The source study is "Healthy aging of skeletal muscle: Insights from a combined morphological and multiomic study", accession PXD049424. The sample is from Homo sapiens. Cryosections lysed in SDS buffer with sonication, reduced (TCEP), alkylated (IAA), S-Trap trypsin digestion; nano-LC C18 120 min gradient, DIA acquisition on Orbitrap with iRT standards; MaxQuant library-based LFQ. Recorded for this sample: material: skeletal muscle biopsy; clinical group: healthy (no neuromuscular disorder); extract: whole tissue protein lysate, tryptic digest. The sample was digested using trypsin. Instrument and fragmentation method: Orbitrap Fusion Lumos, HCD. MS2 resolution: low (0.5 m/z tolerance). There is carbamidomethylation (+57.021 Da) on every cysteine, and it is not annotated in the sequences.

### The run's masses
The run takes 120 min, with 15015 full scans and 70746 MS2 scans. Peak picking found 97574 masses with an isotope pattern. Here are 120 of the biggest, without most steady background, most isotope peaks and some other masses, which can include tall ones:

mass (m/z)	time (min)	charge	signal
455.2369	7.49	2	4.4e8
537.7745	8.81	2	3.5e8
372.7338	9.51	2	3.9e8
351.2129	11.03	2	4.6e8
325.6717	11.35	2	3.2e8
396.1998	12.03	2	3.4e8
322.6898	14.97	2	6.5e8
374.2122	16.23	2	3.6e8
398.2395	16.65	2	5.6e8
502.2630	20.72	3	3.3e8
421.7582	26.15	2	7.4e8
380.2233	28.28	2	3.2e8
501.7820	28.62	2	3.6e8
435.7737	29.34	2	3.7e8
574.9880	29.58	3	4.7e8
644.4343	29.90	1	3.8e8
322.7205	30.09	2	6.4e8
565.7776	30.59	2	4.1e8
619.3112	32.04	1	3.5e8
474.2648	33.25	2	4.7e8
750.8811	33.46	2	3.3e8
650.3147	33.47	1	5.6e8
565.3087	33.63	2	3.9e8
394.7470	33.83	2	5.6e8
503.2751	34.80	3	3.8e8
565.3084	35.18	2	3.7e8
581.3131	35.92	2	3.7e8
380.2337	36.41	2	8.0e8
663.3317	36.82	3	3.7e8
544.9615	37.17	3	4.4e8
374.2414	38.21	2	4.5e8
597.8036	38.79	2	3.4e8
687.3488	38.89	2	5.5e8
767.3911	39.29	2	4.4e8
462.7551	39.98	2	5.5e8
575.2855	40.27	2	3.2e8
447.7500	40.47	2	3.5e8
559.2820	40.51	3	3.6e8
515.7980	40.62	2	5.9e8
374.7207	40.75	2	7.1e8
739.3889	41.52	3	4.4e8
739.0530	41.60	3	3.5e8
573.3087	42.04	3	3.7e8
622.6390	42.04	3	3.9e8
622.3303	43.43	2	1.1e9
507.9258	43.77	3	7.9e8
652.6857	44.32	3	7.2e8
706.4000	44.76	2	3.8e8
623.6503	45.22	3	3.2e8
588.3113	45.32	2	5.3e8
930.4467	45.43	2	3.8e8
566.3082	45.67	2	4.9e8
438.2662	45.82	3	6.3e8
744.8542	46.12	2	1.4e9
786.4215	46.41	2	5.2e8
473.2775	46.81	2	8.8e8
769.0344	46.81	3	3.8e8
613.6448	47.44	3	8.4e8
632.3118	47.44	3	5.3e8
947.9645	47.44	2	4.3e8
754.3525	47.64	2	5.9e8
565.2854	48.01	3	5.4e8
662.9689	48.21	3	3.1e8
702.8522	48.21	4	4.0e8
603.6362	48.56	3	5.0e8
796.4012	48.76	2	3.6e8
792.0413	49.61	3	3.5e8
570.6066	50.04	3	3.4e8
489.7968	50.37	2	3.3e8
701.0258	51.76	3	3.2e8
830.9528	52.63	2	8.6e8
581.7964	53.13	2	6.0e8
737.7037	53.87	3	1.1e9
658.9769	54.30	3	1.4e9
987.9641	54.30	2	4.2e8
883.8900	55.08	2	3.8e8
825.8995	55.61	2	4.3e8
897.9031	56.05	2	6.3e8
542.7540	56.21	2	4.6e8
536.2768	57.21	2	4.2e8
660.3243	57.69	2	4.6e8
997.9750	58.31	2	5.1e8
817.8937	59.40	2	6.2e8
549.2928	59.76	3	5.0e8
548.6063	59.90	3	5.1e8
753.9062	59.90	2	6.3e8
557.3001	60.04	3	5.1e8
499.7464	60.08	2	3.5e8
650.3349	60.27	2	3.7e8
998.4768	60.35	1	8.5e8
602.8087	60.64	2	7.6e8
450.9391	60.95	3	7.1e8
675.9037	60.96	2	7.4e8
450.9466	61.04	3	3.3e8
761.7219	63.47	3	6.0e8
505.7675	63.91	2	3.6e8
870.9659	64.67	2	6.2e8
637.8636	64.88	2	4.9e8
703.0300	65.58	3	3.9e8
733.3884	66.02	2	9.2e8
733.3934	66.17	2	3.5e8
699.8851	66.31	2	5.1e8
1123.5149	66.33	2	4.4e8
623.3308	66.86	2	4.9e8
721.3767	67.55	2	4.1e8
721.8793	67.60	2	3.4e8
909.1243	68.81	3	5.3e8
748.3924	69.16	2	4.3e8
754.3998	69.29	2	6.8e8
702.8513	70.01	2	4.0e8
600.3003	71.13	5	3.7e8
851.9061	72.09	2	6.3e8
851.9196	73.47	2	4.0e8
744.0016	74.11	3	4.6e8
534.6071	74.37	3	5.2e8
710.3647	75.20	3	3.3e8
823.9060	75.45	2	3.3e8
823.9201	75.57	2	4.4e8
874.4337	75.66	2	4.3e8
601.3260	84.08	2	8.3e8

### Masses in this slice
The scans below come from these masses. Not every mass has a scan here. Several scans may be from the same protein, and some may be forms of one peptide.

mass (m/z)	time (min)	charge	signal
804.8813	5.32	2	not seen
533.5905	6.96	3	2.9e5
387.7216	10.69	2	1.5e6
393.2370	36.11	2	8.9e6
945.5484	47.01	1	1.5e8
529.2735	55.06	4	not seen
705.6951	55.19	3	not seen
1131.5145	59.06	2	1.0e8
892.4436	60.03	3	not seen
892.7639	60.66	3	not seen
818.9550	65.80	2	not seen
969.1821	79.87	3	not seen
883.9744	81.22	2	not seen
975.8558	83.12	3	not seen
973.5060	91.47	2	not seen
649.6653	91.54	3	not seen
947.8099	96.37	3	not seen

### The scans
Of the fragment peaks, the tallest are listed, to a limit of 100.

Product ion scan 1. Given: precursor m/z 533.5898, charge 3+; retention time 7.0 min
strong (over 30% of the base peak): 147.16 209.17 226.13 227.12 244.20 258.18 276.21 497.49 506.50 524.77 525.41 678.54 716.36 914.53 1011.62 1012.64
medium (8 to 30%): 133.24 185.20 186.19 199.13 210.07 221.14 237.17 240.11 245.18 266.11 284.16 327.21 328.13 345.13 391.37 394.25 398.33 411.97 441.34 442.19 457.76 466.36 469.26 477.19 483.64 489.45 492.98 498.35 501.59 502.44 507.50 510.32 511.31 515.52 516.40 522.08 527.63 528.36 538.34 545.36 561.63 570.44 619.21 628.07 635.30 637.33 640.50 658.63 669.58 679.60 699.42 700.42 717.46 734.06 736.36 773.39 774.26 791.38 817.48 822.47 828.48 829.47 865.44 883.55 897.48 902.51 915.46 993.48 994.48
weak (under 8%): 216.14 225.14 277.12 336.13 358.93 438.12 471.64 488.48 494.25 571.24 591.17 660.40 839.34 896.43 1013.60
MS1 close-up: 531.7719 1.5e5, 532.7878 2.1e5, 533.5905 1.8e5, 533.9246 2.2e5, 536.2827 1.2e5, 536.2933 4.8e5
Interpreted peaks:
| m/z | ion |
|---|---|
| 147.16 | y1 |
| 284.16 | y2 |
| 398.33 | y3 |
| 545.36 | y4 |
| 716.36 | y6 |
| 358.93 | y6^2 |
| 817.48 | y7 |
| 914.53 | y8 |
| 457.76 | y8^2 |
| 1011.62 | y9 |
| 506.50 | y9^2 |
| 570.44 | y10^2 |
| 628.07 | y11^2 |
| 678.54 | y12^2 |
| 244.20 | b2 |
| 345.13 | b3 |
| 883.55 | b8 |
| 658.63 | b12^2 |
| 699.42 | y6-NH3 |
| 896.43 | y8-H2O |
| 226.13 | b2-H2O |
| 227.12 | b2-NH3 |
| 327.21 | b3-H2O |
| 865.44 | b8-H2O |
| 216.14 | a2 |
| 442.19 | b4-H2O or b8^2 |
| 717.46 | y6 iso1 |
| 915.46 | y8 iso1 |
| 1012.64 | y9 iso1 |
What it could be:
1. DQTDKPPTGNFNHK (0.99)

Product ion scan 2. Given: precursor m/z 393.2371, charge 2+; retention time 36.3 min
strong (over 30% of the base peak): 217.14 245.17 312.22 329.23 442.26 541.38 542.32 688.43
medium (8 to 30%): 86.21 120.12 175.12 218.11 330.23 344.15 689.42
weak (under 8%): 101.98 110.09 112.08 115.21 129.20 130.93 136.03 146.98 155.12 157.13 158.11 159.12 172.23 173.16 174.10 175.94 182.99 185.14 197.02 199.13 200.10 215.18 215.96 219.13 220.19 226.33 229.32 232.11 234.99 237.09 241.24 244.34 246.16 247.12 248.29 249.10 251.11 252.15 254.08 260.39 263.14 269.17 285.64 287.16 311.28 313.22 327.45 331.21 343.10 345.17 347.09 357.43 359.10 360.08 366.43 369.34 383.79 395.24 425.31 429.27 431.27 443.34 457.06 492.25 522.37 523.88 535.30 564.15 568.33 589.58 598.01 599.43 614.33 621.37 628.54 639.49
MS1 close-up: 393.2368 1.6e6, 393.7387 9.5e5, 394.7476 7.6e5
Interpreted peaks:
| m/z | ion |
|---|---|
| 175.12 | y1 |
| 329.23 | y3 |
| 442.26 | y4 |
| 541.38 | y5 |
| 688.43 | y6 |
| 245.17 | b2 |
| 344.15 | b3 |
| 157.13 | y1-H2O |
| 215.18 | y2-NH3 |
| 311.28 | y3-H2O |
| 312.22 | y3-NH3 |
| 425.31 | y4-NH3 |
| 217.14 | a2 |
| 86.21 | immonium L/I |
| 120.12 | immonium F |
| 443.34 | y4 iso1 |
| 542.32 | y5 iso1 |
| 689.42 | y6 iso1 |
What it could be:
1. PFVIPGR (0.99)

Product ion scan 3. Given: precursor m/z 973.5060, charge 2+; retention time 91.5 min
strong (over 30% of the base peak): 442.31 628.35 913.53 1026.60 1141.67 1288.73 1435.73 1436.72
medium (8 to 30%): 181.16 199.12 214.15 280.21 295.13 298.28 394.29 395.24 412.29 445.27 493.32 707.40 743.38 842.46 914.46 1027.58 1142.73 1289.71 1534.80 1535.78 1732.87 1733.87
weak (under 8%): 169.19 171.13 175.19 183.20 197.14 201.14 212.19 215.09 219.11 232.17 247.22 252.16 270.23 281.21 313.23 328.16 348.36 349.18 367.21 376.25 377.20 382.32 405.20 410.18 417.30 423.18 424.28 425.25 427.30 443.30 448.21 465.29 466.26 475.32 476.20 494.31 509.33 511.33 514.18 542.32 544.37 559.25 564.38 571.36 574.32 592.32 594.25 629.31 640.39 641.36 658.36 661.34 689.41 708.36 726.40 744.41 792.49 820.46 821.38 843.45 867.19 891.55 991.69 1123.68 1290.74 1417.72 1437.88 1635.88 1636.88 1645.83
Interpreted peaks:
| m/z | ion |
|---|---|
| 175.19 | y1 |
| 232.17 | y2 |
| 442.31 | y4 |
| 571.36 | y5 |
| 628.35 | y6 |
| 743.38 | y7 |
| 842.46 | y8 |
| 913.53 | y9 |
| 1026.60 | y10 |
| 1141.67 | y11 |
| 1288.73 | y12 |
| 1435.73 | y13 |
| 1534.80 | y14 |
| 1635.88 | y15 |
| 1732.87 | y16 |
| 214.15 | b2 |
| 412.29 | b4 |
| 511.33 | b5 |
| 658.36 | b6 |
| 328.16 | y3-NH3 |
| 424.28 | y4-H2O |
| 425.25 | y4-NH3 |
| 726.40 | y7-NH3 |
| 1123.68 | y11-H2O |
| 1417.72 | y13-H2O |
| 197.14 | b2-NH3 |
| 394.29 | b4-H2O |
| 493.32 | b5-H2O |
| 640.39 | b6-H2O |
| 641.36 | b6-NH3 |
| 443.30 | y4 iso1 |
| 629.31 | y6 iso1 |
| 744.41 | y7 iso1 |
| 843.45 | y8 iso1 |
| 914.46 | y9 iso1 |
| 1027.58 | y10 iso1 |
| 1142.73 | y11 iso1 |
| 1289.71 | y12 iso1 |
| 1436.72 | y13 iso1 |
| 1535.78 | y14 iso1 |
| 1636.88 | y15 iso1 |
| 1733.87 | y16 iso1 |
What it could be:
1. VNPTVFFDIAVDGEPLGR (0.99)

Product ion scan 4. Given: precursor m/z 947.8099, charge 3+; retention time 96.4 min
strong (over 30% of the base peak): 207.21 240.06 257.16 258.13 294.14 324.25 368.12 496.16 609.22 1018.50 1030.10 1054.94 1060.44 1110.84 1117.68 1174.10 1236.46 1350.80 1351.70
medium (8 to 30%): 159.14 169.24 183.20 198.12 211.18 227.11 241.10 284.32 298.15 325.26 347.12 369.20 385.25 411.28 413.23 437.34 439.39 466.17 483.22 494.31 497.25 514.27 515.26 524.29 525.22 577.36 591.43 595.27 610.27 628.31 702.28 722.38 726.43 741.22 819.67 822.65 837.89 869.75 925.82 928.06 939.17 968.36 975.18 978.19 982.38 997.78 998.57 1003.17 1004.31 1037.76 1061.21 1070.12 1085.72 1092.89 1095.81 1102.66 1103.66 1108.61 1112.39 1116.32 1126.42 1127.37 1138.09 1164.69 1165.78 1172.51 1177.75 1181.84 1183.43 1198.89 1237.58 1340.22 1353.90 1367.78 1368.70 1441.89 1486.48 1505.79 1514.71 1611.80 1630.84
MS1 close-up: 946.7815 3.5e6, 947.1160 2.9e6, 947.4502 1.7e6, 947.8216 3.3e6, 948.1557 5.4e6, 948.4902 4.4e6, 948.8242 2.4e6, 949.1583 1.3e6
Interpreted peaks: none made
What it could be: unknown

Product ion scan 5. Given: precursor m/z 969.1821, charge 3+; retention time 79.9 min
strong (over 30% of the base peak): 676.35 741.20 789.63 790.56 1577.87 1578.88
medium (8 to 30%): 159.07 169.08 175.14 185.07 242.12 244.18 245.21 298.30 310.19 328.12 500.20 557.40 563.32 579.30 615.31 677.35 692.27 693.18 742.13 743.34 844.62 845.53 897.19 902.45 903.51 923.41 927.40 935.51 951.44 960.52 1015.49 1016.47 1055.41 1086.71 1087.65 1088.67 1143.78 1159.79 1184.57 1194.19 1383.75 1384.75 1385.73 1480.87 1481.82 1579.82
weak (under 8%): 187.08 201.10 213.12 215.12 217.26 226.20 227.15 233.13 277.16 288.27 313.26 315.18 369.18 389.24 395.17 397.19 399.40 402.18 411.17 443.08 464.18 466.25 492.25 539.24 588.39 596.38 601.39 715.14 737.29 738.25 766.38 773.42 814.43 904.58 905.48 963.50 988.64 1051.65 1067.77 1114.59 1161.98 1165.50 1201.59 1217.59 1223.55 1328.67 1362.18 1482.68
Interpreted peaks: none made
What it could be: unassigned

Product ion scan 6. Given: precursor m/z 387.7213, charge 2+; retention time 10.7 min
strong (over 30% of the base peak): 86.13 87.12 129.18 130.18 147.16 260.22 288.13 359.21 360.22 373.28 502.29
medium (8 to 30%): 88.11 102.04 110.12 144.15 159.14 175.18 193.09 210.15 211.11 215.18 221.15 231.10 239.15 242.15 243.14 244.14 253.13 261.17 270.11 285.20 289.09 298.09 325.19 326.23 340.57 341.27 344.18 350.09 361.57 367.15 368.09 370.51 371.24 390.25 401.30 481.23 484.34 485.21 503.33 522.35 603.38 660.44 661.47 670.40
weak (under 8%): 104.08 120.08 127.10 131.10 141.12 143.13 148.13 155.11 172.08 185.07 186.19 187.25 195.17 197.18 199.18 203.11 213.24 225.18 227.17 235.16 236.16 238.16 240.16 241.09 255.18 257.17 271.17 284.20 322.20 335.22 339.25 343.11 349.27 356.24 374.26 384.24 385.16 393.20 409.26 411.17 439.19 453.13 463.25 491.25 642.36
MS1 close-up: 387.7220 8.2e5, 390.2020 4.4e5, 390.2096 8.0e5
Interpreted peaks:
| m/z | ion |
|---|---|
| 147.16 | y1 |
| 260.22 | y2 |
| 373.28 | y3 |
| 502.29 | y4 |
| 603.38 | y5 |
| 660.44 | y6 |
| 172.08 | b2 |
| 129.18 | y1-H2O |
| 356.24 | y3-NH3 |
| 484.34 | y4-H2O |
| 642.36 | y6-H2O |
| 155.11 | b2-NH3 |
| 255.18 | b3-H2O |
| 384.24 | b4-H2O |
| 144.15 | a2 |
| 86.13 | immonium L/I |
| 485.21 | y4-H2O iso1 |
| 503.33 | y4 iso1 |
| 661.47 | y6 iso1 |
What it could be:
1. NGTEILK (0.90)
2. ETGQVLK (0.05)

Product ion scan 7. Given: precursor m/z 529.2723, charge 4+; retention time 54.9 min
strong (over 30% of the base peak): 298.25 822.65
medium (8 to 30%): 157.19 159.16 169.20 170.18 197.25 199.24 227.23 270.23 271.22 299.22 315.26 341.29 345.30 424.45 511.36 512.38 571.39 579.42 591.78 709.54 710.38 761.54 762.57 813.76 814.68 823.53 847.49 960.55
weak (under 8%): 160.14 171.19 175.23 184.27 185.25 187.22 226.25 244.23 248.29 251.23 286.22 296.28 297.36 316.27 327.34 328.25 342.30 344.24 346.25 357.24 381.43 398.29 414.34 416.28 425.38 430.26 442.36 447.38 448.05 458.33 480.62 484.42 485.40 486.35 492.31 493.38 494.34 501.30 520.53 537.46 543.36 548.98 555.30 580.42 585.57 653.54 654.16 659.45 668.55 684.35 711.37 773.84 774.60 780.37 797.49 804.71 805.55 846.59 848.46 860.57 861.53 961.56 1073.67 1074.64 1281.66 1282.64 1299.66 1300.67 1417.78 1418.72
Interpreted peaks:
| m/z | ion |
|---|---|
| 248.29 | y2 |
| 345.30 | y3 |
| 492.31 | y4 |
| 579.42 | y5 |
| 710.38 | y6 |
| 847.49 | y7 |
| 424.45 | y7^2 |
| 960.55 | y8 |
| 1073.67 | y9 |
| 537.46 | y9^2 |
| 1417.78 | y12 |
| 709.54 | y12^2 |
| 822.65 | y14^2 |
| 157.19 | b2 |
| 327.34 | y3-H2O |
| 328.25 | y3-NH3 |
| 315.26 | a3 |
| 159.16 | immonium W |
| 580.42 | y5 iso1 |
| 711.37 | y6 iso1 |
| 848.46 | y7 iso1 |
| 961.56 | y8 iso1 |
| 1074.64 | y9 iso1 |
| 1418.72 | y12 iso1 |
What it could be:
1. GVWKPETNEILHMSFPTK (0.99)

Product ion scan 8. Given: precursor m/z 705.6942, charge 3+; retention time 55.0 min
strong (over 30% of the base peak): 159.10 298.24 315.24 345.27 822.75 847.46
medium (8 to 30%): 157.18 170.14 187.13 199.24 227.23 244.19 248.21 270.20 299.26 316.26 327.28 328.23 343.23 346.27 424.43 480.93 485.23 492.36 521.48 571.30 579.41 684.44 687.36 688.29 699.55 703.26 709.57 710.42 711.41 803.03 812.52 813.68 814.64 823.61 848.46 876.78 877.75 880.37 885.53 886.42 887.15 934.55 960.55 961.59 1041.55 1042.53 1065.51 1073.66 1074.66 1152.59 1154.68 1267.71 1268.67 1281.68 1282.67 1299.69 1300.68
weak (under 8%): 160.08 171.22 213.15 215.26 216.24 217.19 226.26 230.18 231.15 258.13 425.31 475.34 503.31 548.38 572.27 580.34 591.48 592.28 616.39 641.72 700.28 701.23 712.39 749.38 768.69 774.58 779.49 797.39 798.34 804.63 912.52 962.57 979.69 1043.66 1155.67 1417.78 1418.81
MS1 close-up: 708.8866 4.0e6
Interpreted peaks:
| m/z | ion |
|---|---|
| 248.21 | y2 |
| 345.27 | y3 |
| 492.36 | y4 |
| 579.41 | y5 |
| 710.42 | y6 |
| 847.46 | y7 |
| 424.43 | y7^2 |
| 960.55 | y8 |
| 480.93 | y8^2 |
| 1073.66 | y9 |
| 1417.78 | y12 |
| 709.57 | y12^2 |
| 822.75 | y14^2 |
| 886.42 | y15^2 |
| 979.69 | y16^2 |
| 157.18 | b2 |
| 343.23 | b3 |
| 798.34 | b7 |
| 912.52 | b8 |
| 1041.55 | b9 |
| 521.48 | b9^2 |
| 1154.68 | b10 |
| 1267.71 | b11 |
| 703.26 | b12^2 |
| 768.69 | b13^2 |
| 885.53 | b15^2 |
| 230.18 | y2-H2O |
| 327.28 | y3-H2O |
| 328.23 | y3-NH3 |
| 475.34 | y4-NH3 |
| 1299.69 | y11-NH3 |
| 803.03 | b14-H2O^2 |
| 315.24 | a3 |
| 699.55 | p-H2O^3 |
| 159.10 | immonium W |
| 580.34 | y5 iso1 |
| 711.41 | y6 iso1 |
| 848.46 | y7 iso1 |
| 961.59 | y8 iso1 |
| 1042.53 | b9 iso1 |
| 1155.67 | b10 iso1 |
| 1300.68 | y11-NH3 iso1 |
What it could be:
1. GVWKPETNEILHMSFPTK at M+1 (0.55)
2. GVWKPETN[+0.9840]EILHMSFPTK (0.20)

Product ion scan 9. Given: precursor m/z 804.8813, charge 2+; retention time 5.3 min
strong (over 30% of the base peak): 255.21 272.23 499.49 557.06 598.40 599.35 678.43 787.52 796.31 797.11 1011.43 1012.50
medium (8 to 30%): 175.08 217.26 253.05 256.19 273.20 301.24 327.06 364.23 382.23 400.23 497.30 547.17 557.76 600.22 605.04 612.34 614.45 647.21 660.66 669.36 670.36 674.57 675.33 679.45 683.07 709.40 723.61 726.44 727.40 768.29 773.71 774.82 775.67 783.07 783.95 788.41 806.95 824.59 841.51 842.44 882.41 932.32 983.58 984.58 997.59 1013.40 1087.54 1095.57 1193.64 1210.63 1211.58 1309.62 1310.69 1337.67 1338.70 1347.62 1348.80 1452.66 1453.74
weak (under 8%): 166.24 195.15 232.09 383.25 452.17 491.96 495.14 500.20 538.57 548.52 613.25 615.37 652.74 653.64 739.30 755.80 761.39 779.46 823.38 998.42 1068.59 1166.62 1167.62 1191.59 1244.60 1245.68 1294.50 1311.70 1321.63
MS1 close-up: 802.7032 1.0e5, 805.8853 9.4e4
Interpreted peaks:
| m/z | ion |
|---|---|
| 175.08 | y1 |
| 272.23 | y2 |
| 400.23 | y3 |
| 598.40 | y5 |
| 727.40 | y6 |
| 841.51 | y7 |
| 997.59 | y8 |
| 499.49 | y8^2 |
| 557.06 | y9^2 |
| 614.45 | y10^2 |
| 683.07 | y11^2 |
| 382.23 | b3 |
| 497.30 | b4 |
| 612.34 | b5 |
| 768.29 | b6 |
| 882.41 | b7 |
| 1011.43 | b8 |
| 1337.67 | b11 |
| 669.36 | b11^2 |
| 255.21 | y2-NH3 |
| 823.38 | y7-H2O |
| 1095.57 | y9-NH3 |
| 1210.63 | y10-NH3 |
| 1347.62 | y11-NH3 |
| 364.23 | b3-H2O |
| 1191.59 | b10-H2O |
| 217.26 | a2 |
| 1309.62 | a11 |
| 796.31 | p-H2O^2 |
| 599.35 | y5 iso1 |
| 613.25 | b5 iso1 |
| 842.44 | y7 iso1 |
| 998.42 | y8 iso1 |
| 1012.50 | b8 iso1 |
| 1211.58 | y10-NH3 iso1 |
What it could be:
1. MLHDN[+0.9840]RNEPTQPR (0.98)

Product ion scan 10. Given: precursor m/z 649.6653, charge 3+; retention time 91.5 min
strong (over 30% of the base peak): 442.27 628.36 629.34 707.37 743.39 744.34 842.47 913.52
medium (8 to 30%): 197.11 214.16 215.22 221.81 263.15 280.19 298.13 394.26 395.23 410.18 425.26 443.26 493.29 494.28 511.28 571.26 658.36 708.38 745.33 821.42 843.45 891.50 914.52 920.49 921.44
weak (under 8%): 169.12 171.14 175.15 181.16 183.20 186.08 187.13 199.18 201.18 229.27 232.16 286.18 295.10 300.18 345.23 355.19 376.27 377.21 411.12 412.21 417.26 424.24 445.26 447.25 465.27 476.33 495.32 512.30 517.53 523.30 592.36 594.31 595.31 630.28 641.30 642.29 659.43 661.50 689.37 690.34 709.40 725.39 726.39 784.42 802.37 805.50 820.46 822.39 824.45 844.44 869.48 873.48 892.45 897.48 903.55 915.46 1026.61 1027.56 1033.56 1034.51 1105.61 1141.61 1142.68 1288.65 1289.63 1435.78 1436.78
Interpreted peaks: none made
What it could be: no confident match

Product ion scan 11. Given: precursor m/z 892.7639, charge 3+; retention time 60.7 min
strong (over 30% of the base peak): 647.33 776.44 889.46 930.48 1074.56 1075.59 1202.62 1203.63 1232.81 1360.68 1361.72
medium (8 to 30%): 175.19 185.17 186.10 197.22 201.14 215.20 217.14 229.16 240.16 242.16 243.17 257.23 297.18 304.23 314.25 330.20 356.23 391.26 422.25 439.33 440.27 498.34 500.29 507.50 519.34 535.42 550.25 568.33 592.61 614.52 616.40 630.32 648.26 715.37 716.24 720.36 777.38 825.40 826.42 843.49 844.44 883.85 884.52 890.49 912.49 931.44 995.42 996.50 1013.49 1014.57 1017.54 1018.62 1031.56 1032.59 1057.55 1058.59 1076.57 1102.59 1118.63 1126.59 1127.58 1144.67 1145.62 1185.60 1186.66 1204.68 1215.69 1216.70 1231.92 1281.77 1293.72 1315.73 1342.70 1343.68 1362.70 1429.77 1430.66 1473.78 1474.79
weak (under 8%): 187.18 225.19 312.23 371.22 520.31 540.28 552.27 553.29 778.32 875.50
Interpreted peaks:
| m/z | ion |
|---|---|
| 175.19 | y1 |
| 304.23 | y2 |
| 391.26 | y3 |
| 519.34 | y4 |
| 647.33 | y5 |
| 776.44 | y6 |
| 889.46 | y7 |
| 1017.54 | y8 |
| 1074.56 | y9 |
| 1202.62 | y10 |
| 1315.73 | y11 |
| 1430.66 | y12 |
| 568.33 | b5 |
| 715.37 | b6 |
| 843.49 | b7 |
| 422.25 | b7^2 |
| 930.48 | b8 |
| 1031.56 | b9 |
| 1144.67 | b10 |
| 1360.68 | b12 |
| 1473.78 | b13 |
| 630.32 | y5-NH3 |
| 1057.55 | y9-NH3 |
| 1185.60 | y10-NH3 |
| 225.19 | b2-H2O |
| 825.40 | b7-H2O |
| 912.49 | b8-H2O |
| 1013.49 | b9-H2O |
| 1126.59 | b10-H2O |
| 614.52 | b11-H2O^2 |
| 1342.70 | b12-H2O |
| 215.20 | a2 |
| 540.28 | a5 |
| 648.26 | y5 iso1 |
| 777.38 | y6 iso1 |
| 890.49 | y7 iso1 |
| 931.44 | b8 iso1 |
| 1014.57 | b9-H2O iso1 |
| 1018.62 | y8 iso1 |
| 1032.59 | b9 iso1 |
| 1058.59 | y9-NH3 iso1 |
| 1075.59 | y9 iso1 |
| 1203.63 | y10 iso1 |
| 1361.72 | b12 iso1 |
| 1474.79 | b13 iso1 |
What it could be:
1. EITSHFQSTLTDIQGQIEQQSER at M+1 (0.55)
2. EITSHFQSTLTDIQGQ[+0.9840]IEQQSER (0.15)
3. EITSHFQSTLTDIQ[+0.9840]GQIEQQSER (0.10)

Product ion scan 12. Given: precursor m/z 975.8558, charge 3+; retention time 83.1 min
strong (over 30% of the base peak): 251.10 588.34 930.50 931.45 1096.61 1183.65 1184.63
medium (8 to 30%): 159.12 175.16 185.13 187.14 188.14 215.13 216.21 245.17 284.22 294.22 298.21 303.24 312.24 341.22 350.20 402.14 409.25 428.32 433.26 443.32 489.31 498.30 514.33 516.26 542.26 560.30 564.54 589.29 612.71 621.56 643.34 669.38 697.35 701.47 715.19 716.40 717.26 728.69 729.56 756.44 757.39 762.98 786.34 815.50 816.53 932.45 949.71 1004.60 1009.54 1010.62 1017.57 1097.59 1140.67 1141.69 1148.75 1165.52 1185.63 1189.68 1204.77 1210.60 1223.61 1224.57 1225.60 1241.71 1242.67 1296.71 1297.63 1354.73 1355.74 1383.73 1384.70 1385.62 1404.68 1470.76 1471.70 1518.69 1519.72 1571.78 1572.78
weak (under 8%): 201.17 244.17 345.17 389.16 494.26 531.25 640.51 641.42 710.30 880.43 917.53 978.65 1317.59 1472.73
Interpreted peaks: none made
What it could be: unassigned

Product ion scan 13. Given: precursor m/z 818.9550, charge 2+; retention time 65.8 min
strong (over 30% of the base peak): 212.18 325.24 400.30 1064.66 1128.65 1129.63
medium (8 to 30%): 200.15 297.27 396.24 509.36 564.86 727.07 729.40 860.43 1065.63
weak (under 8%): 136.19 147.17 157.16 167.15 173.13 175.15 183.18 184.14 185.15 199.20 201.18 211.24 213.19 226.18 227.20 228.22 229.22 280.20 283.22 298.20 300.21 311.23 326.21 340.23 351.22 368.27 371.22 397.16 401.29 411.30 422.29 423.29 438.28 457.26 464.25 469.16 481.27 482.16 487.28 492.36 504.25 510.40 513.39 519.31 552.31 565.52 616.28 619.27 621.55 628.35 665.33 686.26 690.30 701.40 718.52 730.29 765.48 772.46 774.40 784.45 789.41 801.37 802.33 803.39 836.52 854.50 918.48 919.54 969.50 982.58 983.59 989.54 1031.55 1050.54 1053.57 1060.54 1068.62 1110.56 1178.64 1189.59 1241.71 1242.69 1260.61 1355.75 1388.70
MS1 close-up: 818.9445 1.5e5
Interpreted peaks:
| m/z | ion |
|---|---|
| 147.17 | y1 |
| 400.30 | y4 |
| 513.39 | y5 |
| 789.41 | y7 |
| 918.48 | y8 |
| 1031.55 | y9 |
| 1128.65 | y10 |
| 564.86 | y10^2 |
| 1241.71 | y11 |
| 1355.75 | y12 |
| 727.07 | y13^2 |
| 185.15 | b2 |
| 396.24 | b4 |
| 509.36 | b5 |
| 228.22 | y2-H2O |
| 772.46 | y7-NH3 |
| 1110.56 | y10-H2O |
| 167.15 | b2-H2O |
| 492.36 | b5-NH3 |
| 701.40 | b7-H2O |
| 157.16 | a2 |
| 368.27 | a4 |
| 481.27 | a5 |
| 397.16 | b4 iso1 |
| 401.29 | y4 iso1 |
| 510.40 | b5 iso1 |
| 919.54 | y8 iso1 |
| 1129.63 | y10 iso1 |
| 1242.69 | y11 iso1 |
What it could be:
1. LAPNIPLEM[+15.9949]ELPGVK (0.99)

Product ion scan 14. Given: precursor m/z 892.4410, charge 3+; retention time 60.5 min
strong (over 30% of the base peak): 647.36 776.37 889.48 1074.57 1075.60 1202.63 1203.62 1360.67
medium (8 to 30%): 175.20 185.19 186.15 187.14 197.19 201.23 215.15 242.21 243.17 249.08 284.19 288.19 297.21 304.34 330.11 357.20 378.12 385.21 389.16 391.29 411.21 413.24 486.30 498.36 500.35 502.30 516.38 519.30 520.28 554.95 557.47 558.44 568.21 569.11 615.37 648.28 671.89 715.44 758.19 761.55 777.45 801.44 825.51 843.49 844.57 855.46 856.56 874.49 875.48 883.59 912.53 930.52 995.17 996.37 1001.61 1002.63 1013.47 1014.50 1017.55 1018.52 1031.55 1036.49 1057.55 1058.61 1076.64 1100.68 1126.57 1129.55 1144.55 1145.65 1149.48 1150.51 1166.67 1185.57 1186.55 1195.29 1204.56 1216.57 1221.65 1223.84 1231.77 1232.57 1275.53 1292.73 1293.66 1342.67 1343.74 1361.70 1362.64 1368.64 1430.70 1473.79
Interpreted peaks:
| m/z | ion |
|---|---|
| 175.20 | y1 |
| 304.34 | y2 |
| 391.29 | y3 |
| 519.30 | y4 |
| 647.36 | y5 |
| 776.37 | y6 |
| 889.48 | y7 |
| 1017.55 | y8 |
| 1074.57 | y9 |
| 1202.63 | y10 |
| 1430.70 | y12 |
| 1166.67 | y20^2 |
| 715.44 | b6 |
| 843.49 | b7 |
| 930.52 | b8 |
| 1031.55 | b9 |
| 516.38 | b9^2 |
| 1144.55 | b10 |
| 1360.67 | b12 |
| 1473.79 | b13 |
| 801.44 | b14^2 |
| 502.30 | y4-NH3 |
| 1057.55 | y9-NH3 |
| 1185.57 | y10-NH3 |
| 413.24 | b4-H2O |
| 1013.47 | b9-H2O |
| 1126.57 | b10-H2O |
| 1342.67 | b12-H2O |
| 215.15 | a2 |
| 648.28 | y5 iso1 |
| 777.45 | y6 iso1 |
| 844.57 | b7 iso1 |
| 1018.52 | y8 iso1 |
| 1058.61 | y9-NH3 iso1 |
| 1075.60 | y9 iso1 |
| 1186.55 | y10-NH3 iso1 |
| 1203.62 | y10 iso1 |
| 1343.74 | b12-H2O iso1 |
| 1361.70 | b12 iso1 |
What it could be:
1. EITSHFQSTLTDIQGQIEQQSER (0.90)

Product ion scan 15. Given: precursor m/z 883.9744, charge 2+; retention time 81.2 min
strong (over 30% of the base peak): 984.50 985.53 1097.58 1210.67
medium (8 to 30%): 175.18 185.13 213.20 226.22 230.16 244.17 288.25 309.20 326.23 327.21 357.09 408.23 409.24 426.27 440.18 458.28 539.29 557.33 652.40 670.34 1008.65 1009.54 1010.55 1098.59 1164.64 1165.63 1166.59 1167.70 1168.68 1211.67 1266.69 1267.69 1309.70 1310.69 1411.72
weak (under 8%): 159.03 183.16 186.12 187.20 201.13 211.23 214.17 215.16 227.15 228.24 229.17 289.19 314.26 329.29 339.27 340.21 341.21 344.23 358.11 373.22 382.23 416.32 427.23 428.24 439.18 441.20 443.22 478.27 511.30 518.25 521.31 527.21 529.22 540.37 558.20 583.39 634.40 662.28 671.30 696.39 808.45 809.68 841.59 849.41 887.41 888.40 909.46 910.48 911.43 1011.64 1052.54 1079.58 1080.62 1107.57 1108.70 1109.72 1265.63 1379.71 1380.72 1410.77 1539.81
Interpreted peaks:
| m/z | ion |
|---|---|
| 175.18 | y1 |
| 662.28 | y5 |
| 887.41 | y8 |
| 984.50 | y9 |
| 1097.58 | y10 |
| 1210.67 | y11 |
| 1309.70 | y12 |
| 1410.77 | y13 |
| 229.17 | b2 |
| 357.09 | b3 |
| 458.28 | b4 |
| 557.33 | b5 |
| 670.34 | b6 |
| 1079.58 | y10-H2O |
| 211.23 | b2-H2O |
| 339.27 | b3-H2O |
| 340.21 | b3-NH3 |
| 440.18 | b4-H2O |
| 539.29 | b5-H2O |
| 652.40 | b6-H2O |
| 201.13 | a2 |
| 329.29 | a3 |
| 529.22 | a5 |
| 159.03 | immonium W |
| 558.20 | b5 iso1 |
| 888.40 | y8 iso1 |
| 985.53 | y9 iso1 |
| 1098.59 | y10 iso1 |
| 1211.67 | y11 iso1 |
| 1310.69 | y12 iso1 |
What it could be:
1. MPQTVILPGPAPWGFR (0.99)

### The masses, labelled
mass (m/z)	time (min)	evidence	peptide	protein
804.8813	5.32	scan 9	MLHDN[+0.9840]RNEPTQPR	PDLIM3
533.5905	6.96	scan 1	DQTDKPPTGNFNHK	LMOD3
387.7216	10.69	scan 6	NGTEILK	-
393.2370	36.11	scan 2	PFVIPGR	PDLIM3
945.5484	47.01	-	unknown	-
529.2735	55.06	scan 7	GVWKPETNEILHMSFPTK	TMEM38A
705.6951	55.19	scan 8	GVWKPETNEILHMSFPTK at M+1 (uncertain)	TMEM38A, if the peptide is right
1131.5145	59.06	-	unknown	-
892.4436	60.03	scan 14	EITSHFQSTLTDIQGQIEQQSER	TXLNB
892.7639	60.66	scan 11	EITSHFQSTLTDIQGQIEQQSER at M+1 (modification uncertain)	TXLNB
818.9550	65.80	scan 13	LAPNIPLEM[+15.9949]ELPGVK	PDLIM3
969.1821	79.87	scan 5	unknown	-
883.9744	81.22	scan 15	MPQTVILPGPAPWGFR	PDLIM3
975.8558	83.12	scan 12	unknown	-
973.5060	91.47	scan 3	VNPTVFFDIAVDGEPLGR	PPIA
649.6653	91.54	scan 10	unknown	-
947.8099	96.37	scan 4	unknown	-

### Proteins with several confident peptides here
- Scans 2, 9, 13 and 15: 4 peptides of PDZ and LIM domain protein 3 (PDLIM3, Q53GG5). These scans cover residues 1-16, 125-131, 170-184 and 236-248 of its 364 residues.